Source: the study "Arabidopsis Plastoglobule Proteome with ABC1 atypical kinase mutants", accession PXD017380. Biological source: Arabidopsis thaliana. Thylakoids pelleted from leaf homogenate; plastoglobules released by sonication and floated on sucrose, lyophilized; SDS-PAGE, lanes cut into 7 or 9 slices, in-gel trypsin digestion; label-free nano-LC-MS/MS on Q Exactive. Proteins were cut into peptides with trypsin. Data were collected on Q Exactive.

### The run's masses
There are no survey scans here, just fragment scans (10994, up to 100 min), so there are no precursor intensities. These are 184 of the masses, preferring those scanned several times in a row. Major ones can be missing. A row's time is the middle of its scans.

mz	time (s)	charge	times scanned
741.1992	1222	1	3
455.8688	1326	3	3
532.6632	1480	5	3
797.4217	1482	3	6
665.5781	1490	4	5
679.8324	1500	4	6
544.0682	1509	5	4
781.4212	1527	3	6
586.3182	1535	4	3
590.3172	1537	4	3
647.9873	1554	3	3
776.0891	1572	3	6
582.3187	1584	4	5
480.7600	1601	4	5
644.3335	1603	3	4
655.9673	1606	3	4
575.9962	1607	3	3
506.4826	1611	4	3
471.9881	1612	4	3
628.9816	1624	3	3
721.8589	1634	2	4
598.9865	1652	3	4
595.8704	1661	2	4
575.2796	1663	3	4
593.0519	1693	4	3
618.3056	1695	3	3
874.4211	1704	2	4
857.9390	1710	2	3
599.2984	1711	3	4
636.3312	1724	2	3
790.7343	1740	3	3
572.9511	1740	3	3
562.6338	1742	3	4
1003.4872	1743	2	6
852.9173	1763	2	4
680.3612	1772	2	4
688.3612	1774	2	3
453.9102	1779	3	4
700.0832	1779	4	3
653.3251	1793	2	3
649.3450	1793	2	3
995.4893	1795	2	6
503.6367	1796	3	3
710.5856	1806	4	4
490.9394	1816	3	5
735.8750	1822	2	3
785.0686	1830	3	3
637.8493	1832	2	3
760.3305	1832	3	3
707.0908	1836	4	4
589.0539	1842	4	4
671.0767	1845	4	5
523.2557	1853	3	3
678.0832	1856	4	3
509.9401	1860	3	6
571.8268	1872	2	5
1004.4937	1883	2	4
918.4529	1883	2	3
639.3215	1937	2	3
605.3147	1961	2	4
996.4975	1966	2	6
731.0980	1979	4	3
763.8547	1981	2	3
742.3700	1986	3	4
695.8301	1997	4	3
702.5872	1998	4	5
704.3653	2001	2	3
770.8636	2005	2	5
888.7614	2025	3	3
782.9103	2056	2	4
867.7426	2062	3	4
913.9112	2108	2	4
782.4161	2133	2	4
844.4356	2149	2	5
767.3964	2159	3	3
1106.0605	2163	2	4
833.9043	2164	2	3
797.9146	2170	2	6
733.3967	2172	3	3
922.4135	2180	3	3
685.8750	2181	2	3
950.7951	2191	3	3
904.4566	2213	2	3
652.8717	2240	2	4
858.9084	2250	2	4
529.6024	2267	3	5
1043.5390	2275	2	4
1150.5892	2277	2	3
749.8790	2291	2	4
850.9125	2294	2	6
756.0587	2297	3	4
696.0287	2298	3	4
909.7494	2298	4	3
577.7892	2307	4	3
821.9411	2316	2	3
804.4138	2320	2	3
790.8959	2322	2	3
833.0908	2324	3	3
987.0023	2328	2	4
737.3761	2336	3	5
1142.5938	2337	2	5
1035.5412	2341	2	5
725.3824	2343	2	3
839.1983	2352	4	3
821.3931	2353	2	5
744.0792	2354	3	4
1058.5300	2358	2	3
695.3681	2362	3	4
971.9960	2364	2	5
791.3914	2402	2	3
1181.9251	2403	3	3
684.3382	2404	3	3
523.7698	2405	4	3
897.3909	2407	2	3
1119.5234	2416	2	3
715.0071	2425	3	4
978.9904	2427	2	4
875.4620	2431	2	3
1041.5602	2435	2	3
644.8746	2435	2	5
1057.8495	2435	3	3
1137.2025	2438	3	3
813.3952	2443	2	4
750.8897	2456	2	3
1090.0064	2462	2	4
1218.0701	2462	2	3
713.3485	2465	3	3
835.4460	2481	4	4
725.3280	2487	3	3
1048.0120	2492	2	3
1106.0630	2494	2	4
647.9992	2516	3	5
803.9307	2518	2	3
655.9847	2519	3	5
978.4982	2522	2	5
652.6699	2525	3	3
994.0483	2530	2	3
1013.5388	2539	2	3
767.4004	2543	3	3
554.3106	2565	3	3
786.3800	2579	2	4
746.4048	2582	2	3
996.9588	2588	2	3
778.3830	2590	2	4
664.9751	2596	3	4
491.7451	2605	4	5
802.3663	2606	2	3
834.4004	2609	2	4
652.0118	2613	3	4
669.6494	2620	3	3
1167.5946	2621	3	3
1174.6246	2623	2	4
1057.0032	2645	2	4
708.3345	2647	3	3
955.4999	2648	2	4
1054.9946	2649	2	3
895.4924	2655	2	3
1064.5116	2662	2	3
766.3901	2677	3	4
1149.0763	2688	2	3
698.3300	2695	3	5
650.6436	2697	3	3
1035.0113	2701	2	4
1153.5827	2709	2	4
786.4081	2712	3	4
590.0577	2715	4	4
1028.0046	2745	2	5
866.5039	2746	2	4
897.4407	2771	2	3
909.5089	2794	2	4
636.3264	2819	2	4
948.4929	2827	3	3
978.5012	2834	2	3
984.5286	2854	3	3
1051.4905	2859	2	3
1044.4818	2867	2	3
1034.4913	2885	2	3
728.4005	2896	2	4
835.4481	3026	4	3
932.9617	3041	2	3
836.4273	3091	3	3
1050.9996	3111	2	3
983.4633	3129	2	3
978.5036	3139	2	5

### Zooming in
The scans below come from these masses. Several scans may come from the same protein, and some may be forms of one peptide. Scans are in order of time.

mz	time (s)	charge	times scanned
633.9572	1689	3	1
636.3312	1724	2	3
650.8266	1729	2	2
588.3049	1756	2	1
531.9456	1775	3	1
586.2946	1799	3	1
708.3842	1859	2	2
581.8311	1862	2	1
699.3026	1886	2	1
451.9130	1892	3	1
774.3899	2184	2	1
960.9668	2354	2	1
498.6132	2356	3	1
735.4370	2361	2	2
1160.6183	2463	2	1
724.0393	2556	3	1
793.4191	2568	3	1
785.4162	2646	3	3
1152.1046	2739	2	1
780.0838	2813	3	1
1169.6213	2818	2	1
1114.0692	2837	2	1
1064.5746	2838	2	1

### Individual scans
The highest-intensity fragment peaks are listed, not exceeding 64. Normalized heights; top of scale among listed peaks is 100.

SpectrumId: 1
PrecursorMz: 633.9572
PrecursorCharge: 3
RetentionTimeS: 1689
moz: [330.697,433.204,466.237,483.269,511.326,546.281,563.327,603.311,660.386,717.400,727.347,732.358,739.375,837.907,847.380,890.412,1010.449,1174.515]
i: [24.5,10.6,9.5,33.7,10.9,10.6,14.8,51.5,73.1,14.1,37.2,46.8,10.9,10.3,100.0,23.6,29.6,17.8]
Assigned peaks:
433.204: y3
546.281: y4
603.311: y5
732.358: y6
847.380: y7
1010.449: y8
727.347: b6
890.412: b7
466.237: b4-NH3
Possible peptides:
- KPEQPM[Oxidation]YYDEGLEER | 99%

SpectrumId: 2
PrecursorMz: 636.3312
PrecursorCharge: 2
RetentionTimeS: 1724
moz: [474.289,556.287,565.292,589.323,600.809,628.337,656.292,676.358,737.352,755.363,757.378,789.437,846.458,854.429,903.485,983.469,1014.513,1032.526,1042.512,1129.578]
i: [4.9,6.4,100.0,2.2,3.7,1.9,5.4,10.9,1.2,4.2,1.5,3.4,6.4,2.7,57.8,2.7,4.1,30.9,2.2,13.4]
Assigned peaks:
474.289: y4
589.323: y5
676.358: y6
789.437: y7
846.458: y8
903.485: y9
1032.526: y10
1129.578: y11
565.292: y11^2+
600.809: y12^2+
1014.513: y10-H2O
556.287: y11-H2O^2+
Possible peptides:
- AAPEGGISDVVEK | 99%

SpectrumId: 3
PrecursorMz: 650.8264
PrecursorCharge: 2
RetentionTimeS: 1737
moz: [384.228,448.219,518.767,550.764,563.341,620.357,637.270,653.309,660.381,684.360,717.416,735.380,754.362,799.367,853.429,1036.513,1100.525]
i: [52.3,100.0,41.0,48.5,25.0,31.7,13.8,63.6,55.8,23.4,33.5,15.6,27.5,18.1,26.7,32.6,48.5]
Assigned peaks:
448.219: y4
684.360: y6
799.367: y7
1100.525: y10
550.764: y10^2+
754.362: b7
853.429: b8
384.228: y4-CH4SO
620.357: y6-CH4SO
735.380: y7-CH4SO
518.767: y10-CH4SO^2+
Possible peptides:
- SIGMIDHVPGM[Oxidation]K | 90%

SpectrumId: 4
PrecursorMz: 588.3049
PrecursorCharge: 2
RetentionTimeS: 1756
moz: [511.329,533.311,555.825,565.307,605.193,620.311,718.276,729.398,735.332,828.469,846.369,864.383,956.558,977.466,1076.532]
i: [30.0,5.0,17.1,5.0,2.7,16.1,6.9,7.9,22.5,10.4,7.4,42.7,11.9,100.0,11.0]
Assigned peaks:
620.311: y5
735.332: y6
864.383: y7
977.466: y8
1076.532: y9
846.369: y7-H2O
Possible peptides:
- VVIEDC[Carbamidomethyl]GE[Methyl]LK | 80%

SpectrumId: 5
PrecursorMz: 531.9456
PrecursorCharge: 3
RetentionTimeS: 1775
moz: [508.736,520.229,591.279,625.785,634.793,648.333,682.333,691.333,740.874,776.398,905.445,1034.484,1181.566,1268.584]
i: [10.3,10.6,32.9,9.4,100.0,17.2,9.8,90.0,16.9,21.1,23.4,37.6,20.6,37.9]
Assigned peaks:
520.229: y4
648.333: y5
776.398: y6
905.445: y7
1034.484: y8
1181.566: y9
591.279: y9^2+
1268.584: y10
634.793: y10^2+
691.333: y11^2+
740.874: y12^2+
508.736: y8-H2O^2+
625.785: y10-H2O^2+
682.333: y11-H2O^2+
Possible peptides:
- IVISFEEQKEESR | 99%

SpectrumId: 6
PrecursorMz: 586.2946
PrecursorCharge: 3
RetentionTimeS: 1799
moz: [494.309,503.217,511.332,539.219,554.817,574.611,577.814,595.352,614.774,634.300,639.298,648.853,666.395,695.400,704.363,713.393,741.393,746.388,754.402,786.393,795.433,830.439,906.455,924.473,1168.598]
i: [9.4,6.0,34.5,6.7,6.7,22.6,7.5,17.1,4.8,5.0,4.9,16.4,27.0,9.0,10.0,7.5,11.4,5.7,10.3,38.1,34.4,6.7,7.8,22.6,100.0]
Assigned peaks:
494.309: y4
595.352: y5
666.395: y6
795.433: y7
924.473: y8
1168.598: y10
648.853: y11^2+
786.393: y13^2+
906.455: y8-H2O
704.363: y12-NH3^2+
754.402: y13-CH4SO^2+
503.217: int PFEE
Possible peptides:
- GQM[Oxidation]QKPFEEATYALK | 99%

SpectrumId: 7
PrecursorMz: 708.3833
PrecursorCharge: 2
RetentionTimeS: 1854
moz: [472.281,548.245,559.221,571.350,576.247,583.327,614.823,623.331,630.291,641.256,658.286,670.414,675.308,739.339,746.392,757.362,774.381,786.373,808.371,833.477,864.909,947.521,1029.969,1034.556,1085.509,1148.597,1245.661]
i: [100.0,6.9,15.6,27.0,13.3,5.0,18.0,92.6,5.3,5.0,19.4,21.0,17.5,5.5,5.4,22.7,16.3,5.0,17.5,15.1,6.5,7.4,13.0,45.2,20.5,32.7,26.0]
Assigned peaks:
472.281: y4
571.350: y5
670.414: y6
833.477: y7
947.521: y8
1034.556: y9
1148.597: y10
1245.661: y11
623.331: y11^2+
614.823: y11-NH3^2+
576.247: int PNSNY
675.308: int PNSNYV
Possible peptides:
- AVPNSNYVVPIDK | 99%

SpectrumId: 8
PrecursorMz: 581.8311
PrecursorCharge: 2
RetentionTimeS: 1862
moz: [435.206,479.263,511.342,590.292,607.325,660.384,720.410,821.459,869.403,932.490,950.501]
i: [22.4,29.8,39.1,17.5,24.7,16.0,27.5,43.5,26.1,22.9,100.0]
Assigned peaks:
479.263: y5
607.325: y6
720.410: y7
821.459: y8
950.501: y9
590.292: y6-NH3
932.490: y9-H2O
Possible peptides:
- LVETIQGAGFK | 99%

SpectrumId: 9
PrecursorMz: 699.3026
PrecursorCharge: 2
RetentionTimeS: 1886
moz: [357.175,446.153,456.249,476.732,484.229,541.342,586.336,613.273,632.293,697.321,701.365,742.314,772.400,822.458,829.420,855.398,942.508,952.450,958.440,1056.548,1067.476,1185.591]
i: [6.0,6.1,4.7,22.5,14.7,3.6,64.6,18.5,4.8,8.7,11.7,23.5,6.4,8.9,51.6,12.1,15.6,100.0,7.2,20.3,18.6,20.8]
Assigned peaks:
484.229: y3
613.273: y4
742.314: y5
855.398: y6
952.450: y7
476.732: y7^2+
1067.476: y8
446.153: b5
Possible peptides:
- ADGSDPLEEYC[Propionamide]K | 75%

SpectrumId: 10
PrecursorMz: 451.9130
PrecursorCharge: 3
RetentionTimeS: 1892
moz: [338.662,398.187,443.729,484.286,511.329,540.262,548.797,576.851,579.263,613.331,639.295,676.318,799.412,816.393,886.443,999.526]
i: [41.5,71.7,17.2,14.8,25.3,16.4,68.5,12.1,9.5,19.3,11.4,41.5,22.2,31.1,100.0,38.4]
Assigned peaks:
484.286: y4
613.331: y5
799.412: y6
886.443: y7
443.729: y7^2+
999.526: y8
548.797: y9^2+
Possible peptides:
- LGSPLSWEHVTK | 99%

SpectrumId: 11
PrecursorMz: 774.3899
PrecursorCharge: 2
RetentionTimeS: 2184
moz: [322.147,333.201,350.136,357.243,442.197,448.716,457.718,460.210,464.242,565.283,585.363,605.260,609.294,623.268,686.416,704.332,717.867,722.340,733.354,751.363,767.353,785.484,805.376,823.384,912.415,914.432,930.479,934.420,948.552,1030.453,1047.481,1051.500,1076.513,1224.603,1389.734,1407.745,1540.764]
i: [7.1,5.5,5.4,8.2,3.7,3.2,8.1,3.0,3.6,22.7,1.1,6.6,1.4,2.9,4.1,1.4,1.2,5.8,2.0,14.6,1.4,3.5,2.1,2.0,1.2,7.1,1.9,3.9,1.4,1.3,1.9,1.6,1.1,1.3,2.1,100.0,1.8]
Assigned peaks: -
Possible peptides:
- LN[Deamidated]LFPGYM[Oxidation]ERYK | 20%
- LNLFP[Oxidation]GYMERYK at M+1 | 20%
- LNLFPGYM[Oxidation]ERYK at M+1 | 15%

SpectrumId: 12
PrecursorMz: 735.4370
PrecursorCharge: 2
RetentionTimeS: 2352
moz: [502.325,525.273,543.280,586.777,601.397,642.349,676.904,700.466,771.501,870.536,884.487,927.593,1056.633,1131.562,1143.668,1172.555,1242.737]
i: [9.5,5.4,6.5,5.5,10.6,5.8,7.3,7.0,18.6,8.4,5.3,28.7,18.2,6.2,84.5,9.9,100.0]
Assigned peaks:
502.325: y4
601.397: y5
700.466: y6
771.501: y7
927.593: y9
1056.633: y10
1143.668: y11
1242.737: y12
543.280: b5
525.273: b5-H2O
Possible peptides:
- VQVSEGVAVVELLK | 99%

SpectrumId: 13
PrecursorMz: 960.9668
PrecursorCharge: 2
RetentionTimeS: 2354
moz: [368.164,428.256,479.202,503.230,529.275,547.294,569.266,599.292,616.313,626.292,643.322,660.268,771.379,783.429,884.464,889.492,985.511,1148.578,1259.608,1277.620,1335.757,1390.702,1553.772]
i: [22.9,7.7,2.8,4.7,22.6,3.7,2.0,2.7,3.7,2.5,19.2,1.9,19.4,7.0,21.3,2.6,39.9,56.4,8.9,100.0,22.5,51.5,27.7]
Assigned peaks:
529.275: y5
643.322: y6
771.379: y7
884.464: y8
985.511: y9
1148.578: y10
1277.620: y11
1390.702: y12
1553.772: y13
368.164: b3
1259.608: y11-H2O
569.266: int YYIE
Possible peptides:
- GFYYIEYTLQNPGEAR | 99%

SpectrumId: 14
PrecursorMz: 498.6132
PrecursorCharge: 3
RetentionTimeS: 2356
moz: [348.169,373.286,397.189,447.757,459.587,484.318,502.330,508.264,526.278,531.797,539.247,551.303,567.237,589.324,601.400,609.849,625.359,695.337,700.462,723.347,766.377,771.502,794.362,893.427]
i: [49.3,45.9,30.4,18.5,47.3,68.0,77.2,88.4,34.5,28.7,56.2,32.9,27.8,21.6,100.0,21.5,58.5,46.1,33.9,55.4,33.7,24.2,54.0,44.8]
Assigned peaks:
373.286: y3
502.330: y4
601.400: y5
700.462: y6
771.502: y7
567.237: b5
794.362: b8
893.427: b9
484.318: y4-H2O
531.797: y10-H2O^2+
Possible peptides:
- VQVSEGVAVVELLK, carrying an aluminium ion in place of three protons (+23.958 Da) at an undetermined site | 40%

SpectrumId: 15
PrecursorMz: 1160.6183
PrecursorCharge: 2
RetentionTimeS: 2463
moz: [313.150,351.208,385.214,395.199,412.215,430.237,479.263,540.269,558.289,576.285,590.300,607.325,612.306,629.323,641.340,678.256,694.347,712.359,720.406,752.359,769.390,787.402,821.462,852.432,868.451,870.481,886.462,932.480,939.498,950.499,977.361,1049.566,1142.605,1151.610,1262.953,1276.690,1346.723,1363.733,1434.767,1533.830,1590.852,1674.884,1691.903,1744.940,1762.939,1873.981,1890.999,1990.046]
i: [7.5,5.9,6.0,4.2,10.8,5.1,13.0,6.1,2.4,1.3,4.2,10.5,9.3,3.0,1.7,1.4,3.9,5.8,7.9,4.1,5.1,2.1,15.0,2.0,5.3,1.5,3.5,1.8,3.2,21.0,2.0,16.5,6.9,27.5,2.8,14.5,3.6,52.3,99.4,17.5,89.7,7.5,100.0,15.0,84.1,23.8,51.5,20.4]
Compared with scan 8, the neutral mass is about 1157.57 Da heavier. Recurring here: scan 8's y5, y6, y7, y8 and y9.
Assigned peaks:
351.208: y3
479.263: y5
607.325: y6
720.406: y7
821.462: y8
950.499: y9
1049.566: y10
1276.690: y12
1363.733: y13
1434.767: y14
1533.830: y15
1590.852: y16
1691.903: y17
1762.939: y18
1890.999: y19
1990.046: y20
430.237: b4
558.289: b5
629.323: b6
787.402: b8
886.462: b9
590.300: y6-NH3
932.480: y9-H2O
1674.884: y17-NH3
1744.940: y18-H2O
1873.981: y19-NH3
313.150: b3-H2O
412.215: b4-H2O
612.306: b6-NH3
712.359: b7-H2O
769.390: b8-H2O
868.451: b9-H2O
939.498: b10-H2O
1151.610: parent-H2O^2+
Possible peptides:
- QTTVQATGVASNLVETIQGAGFK | 99%

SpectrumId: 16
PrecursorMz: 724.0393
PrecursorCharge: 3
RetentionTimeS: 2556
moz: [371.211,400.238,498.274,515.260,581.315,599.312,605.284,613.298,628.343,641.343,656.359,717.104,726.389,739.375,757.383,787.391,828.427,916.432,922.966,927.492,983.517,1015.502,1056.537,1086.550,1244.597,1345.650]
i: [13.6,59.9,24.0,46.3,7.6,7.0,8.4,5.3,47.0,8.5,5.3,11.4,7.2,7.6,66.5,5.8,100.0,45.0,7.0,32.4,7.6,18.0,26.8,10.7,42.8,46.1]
Assigned peaks:
400.238: y4
515.260: y5
628.343: y6
757.383: y7
828.427: y8
927.492: y9
1056.537: y10
1244.597: y12
1345.650: y13
613.298: b6
726.389: b7
983.517: b10
739.375: y7-H2O
498.274: int PGMIV
Possible peptides:
- EVVPGMIVTGMEVAEIDGAPR | 99%

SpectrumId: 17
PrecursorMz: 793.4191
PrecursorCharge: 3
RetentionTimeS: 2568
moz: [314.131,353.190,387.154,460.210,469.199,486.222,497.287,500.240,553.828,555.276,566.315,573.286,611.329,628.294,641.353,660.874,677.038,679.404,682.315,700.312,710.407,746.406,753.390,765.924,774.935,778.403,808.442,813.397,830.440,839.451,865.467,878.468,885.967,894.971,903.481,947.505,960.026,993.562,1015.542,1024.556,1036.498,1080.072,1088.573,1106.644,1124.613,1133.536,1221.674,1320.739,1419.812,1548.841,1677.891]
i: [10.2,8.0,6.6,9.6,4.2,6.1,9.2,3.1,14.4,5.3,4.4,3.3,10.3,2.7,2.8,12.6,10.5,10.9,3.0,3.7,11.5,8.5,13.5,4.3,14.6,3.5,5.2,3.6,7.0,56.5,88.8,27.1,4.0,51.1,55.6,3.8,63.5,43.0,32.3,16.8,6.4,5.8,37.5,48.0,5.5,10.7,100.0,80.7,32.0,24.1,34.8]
Assigned peaks:
566.315: y4
679.404: y5
808.442: y6
865.467: y7
993.562: y8
497.287: y8^2+
1106.644: y9
553.828: y9^2+
1221.674: y10
1320.739: y11
660.874: y11^2+
1419.812: y12
710.407: y12^2+
1548.841: y13
774.935: y13^2+
1677.891: y14
839.451: y14^2+
903.481: y15^2+
960.026: y16^2+
1088.573: y18^2+
460.210: b4
573.286: b5
765.924: y13-H2O^2+
830.440: y14-H2O^2+
894.971: y15-NH3^2+
1015.542: y17-NH3^2+
1080.072: y18-NH3^2+
314.131: b3-H2O
555.276: b5-H2O
387.154: int QEE
486.222: int QEEV
500.240: int LQEE
Possible peptides:
- TTEQLQEEVVDLKGELFMLR | 99%

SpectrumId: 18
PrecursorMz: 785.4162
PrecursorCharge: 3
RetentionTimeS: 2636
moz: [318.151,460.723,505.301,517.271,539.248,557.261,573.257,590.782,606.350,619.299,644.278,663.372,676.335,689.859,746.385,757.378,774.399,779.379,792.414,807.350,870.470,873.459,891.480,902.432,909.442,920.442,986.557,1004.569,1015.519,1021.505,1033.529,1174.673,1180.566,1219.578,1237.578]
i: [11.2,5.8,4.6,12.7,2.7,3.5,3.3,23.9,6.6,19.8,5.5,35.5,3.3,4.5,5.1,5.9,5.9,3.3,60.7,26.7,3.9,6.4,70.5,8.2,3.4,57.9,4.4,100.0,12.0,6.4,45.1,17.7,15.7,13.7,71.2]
Assigned peaks:
505.301: y5
606.350: y6
663.372: y7
792.414: y8
891.480: y9
1004.569: y10
1174.673: y12
807.350: b8
920.442: b9
1033.529: b10
1180.566: b11
1237.578: b12
774.399: y8-H2O
986.557: y10-H2O
902.432: b9-H2O
1015.519: b10-H2O
1219.578: b12-H2O
318.151: int LM[Oxidation]G
573.257: int PSTGTE
Possible peptides:
- YPSTGTEAILM[Oxidation]GILVEGTSTVAK | 98%

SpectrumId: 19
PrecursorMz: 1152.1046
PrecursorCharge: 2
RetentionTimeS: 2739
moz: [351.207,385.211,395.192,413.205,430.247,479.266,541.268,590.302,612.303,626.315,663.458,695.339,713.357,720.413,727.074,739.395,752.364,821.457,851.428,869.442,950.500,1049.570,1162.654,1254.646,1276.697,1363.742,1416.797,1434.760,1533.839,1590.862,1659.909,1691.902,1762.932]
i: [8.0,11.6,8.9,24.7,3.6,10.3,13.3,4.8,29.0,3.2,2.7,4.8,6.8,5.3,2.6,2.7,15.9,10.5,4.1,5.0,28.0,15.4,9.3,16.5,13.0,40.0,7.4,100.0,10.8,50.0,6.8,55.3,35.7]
Relative to scan 15, the neutral mass is about 17.03 Da lighter. Recurring here: that scan's y10, y12, y13, y14, y15, y16, y17 and y18. Shifted by that mass: that scan's b4 to 413.205, b5 to 541.268, b6 to 612.303, b9 to 869.442.
Assigned peaks:
351.207: y3
479.266: y5
720.413: y7
821.457: y8
950.500: y9
1049.570: y10
1162.654: y11
1276.697: y12
1363.742: y13
1434.760: y14
1533.839: y15
1590.862: y16
1691.902: y17
1762.932: y18
413.205: b4
541.268: b5
612.303: b6
713.357: b7
869.442: b9
1254.646: b13
590.302: y6-NH3
395.192: b4-H2O
695.339: b7-H2O
752.364: b8-H2O
851.428: b9-H2O
385.211: a4
Possible peptides:
- [Gln->pyro-Glu]-QTTVQATGVASNLVETIQGAGFK | 99%

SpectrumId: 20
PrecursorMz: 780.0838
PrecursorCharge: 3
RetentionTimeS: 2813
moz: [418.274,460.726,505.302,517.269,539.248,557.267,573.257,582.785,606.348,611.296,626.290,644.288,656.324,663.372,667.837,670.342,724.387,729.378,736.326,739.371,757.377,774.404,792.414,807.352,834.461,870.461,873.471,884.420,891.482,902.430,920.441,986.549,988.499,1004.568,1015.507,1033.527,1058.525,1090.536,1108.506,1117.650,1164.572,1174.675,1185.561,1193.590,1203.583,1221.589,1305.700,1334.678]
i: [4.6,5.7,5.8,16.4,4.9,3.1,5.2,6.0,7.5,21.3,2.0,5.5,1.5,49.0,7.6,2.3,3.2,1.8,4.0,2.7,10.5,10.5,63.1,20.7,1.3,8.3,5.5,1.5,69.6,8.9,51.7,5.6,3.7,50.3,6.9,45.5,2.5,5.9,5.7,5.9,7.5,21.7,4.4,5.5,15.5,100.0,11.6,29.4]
Relative to scan 18, this peptide measures about 16.00 Da lighter. Shared peaks include scan 18's b10, y5, y6, y7, y8, y9, y10 and y12. Moved by the same mass: scan 18's b11 to 1164.572, b12 to 1221.589.
Assigned peaks:
418.274: y4
505.302: y5
606.348: y6
663.372: y7
792.414: y8
891.482: y9
1004.568: y10
1117.650: y11
1174.675: y12
736.326: b7
807.352: b8
920.441: b9
1033.527: b10
1164.572: b11
1221.589: b12
1334.678: b13
873.471: y9-H2O
986.549: y10-H2O
902.430: b9-H2O
1015.507: b10-H2O
1203.583: b12-H2O
1193.590: a12
774.404: parent-NH3^3+
573.257: int PSTGTE
Possible peptides:
- YPSTGTEAILMGILVEGTSTVAK | 95%

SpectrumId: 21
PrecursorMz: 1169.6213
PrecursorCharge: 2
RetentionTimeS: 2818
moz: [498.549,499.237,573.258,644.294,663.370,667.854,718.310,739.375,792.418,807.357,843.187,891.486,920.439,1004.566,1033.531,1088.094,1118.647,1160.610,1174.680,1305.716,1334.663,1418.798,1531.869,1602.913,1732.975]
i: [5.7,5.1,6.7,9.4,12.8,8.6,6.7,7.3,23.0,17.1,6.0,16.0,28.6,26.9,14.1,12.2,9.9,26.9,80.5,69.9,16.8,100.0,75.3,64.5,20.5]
The same neutral mass as scan 20, in a different charge state and at about the same time. Recurring here: scan 20's b9, b10, b13, y7, y8, y9, y10 and y12.
Assigned peaks:
663.370: y7
792.418: y8
891.486: y9
1004.566: y10
1174.680: y12
1305.716: y13
1418.798: y14
1531.869: y15
1602.913: y16
1088.094: y22^2+
807.357: b8
920.439: b9
1033.531: b10
1334.663: b13
718.310: b7-H2O
1160.610: parent-H2O^2+
573.258: int PSTGTE
Possible peptides:
- YPSTGTEAILMGILVEGTSTVAK | 90%

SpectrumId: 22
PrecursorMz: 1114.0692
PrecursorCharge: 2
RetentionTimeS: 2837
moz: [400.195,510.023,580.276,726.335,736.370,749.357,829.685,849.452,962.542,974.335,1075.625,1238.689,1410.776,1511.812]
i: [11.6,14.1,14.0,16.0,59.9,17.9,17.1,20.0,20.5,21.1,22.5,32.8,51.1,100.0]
Assigned peaks:
580.276: y4
736.370: y6
849.452: y7
962.542: y8
1075.625: y9
1238.689: y10
1410.776: y12
1511.812: y13
Possible peptides:
- SDVDGELTTAYLLLGVW[Dioxidation]SQK | 40%

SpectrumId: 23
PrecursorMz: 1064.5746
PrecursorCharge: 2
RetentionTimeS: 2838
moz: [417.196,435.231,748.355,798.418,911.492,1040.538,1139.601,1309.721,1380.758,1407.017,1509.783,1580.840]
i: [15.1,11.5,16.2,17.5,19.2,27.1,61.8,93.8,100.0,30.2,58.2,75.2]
Assigned peaks:
798.418: y8
911.492: y9
1040.538: y10
1139.601: y11
1309.721: y13
1380.758: y14
1509.783: y15
1580.840: y16
435.231: b4
Possible peptides:
- SFLSLAEAGLVEISGLGAHEK | 90%

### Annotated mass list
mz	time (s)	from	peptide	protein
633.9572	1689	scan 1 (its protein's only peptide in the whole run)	KPEQPM[Oxidation]YYDEGLEER	Low-density receptor-like protein (F4IYH7) (rests on one peptide)
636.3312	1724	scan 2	AAPEGGISDVVEK	CP12-2
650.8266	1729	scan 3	SIGMIDHVPGM[Oxidation]K	THI1
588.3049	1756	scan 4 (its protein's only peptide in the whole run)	VVIEDC[Carbamidomethyl]GE[Methyl]LK (uncertain)	CYP19-3, if the peptide is right (rests on one peptide)
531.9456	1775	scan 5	IVISFEEQKEESR	rps15
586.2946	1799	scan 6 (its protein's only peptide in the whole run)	GQM[Oxidation]QKPFEEATYALK	PIN1 (rests on one peptide)
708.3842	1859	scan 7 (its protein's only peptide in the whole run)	AVPNSNYVVPIDK	RAD52-2 (rests on one peptide)
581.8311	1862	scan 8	LVETIQGAGFK	hypothetical protein (A0A384L8F9)
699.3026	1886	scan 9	ADGSDPLEEYC[Propionamide]K (uncertain)	CP12-2, if the peptide is right
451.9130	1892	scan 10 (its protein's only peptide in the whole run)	LGSPLSWEHVTK	ASP1 (rests on one peptide)
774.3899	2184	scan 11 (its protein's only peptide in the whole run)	LN[Deamidated]LFPGYM[Oxidation]ERYK (only a guess)	F19P19.12, if the peptide is right (rests on one peptide)
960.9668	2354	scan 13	GFYYIEYTLQNPGEAR	PPD3
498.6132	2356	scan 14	VQVSEGVAVVELLK, carrying an aluminium ion in place of three protons (+23.958 Da) at an undetermined site (only a guess)	hypothetical protein (A0A384L8F9), if the peptide is right
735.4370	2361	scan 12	VQVSEGVAVVELLK	hypothetical protein (A0A384L8F9)
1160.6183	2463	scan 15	QTTVQATGVASNLVETIQGAGFK	hypothetical protein (A0A384L8F9)
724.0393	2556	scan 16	EVVPGMIVTGMEVAEIDGAPR	THI1
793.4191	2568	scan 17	TTEQLQEEVVDLKGELFMLR	RPL29
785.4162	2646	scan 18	YPSTGTEAILM[Oxidation]GILVEGTSTVAK	CLPT1
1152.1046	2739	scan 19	[Gln->pyro-Glu]-QTTVQATGVASNLVETIQGAGFK	hypothetical protein (A0A384L8F9)
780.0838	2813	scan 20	YPSTGTEAILMGILVEGTSTVAK	CLPT1
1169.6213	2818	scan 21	YPSTGTEAILMGILVEGTSTVAK	CLPT1
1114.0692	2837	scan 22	SDVDGELTTAYLLLGVW[Dioxidation]SQK (only a guess)	CLPT1, if the peptide is right
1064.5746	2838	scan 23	SFLSLAEAGLVEISGLGAHEK	CRR9

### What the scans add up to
- Scans 3 and 16: 2 peptides of Thiamine thiazole synthase, chloroplastic (THI1, Q38814). These scans cover residues 247-258 and 275-295 of its 349 residues.
- Scans 8, 12, 15 and 19: 3 peptides of hypothetical protein (AXX17_At5g14380, A0A384L8F9). These scans cover residues 126-162 of its 178 residues. Scan 14 may belong here too.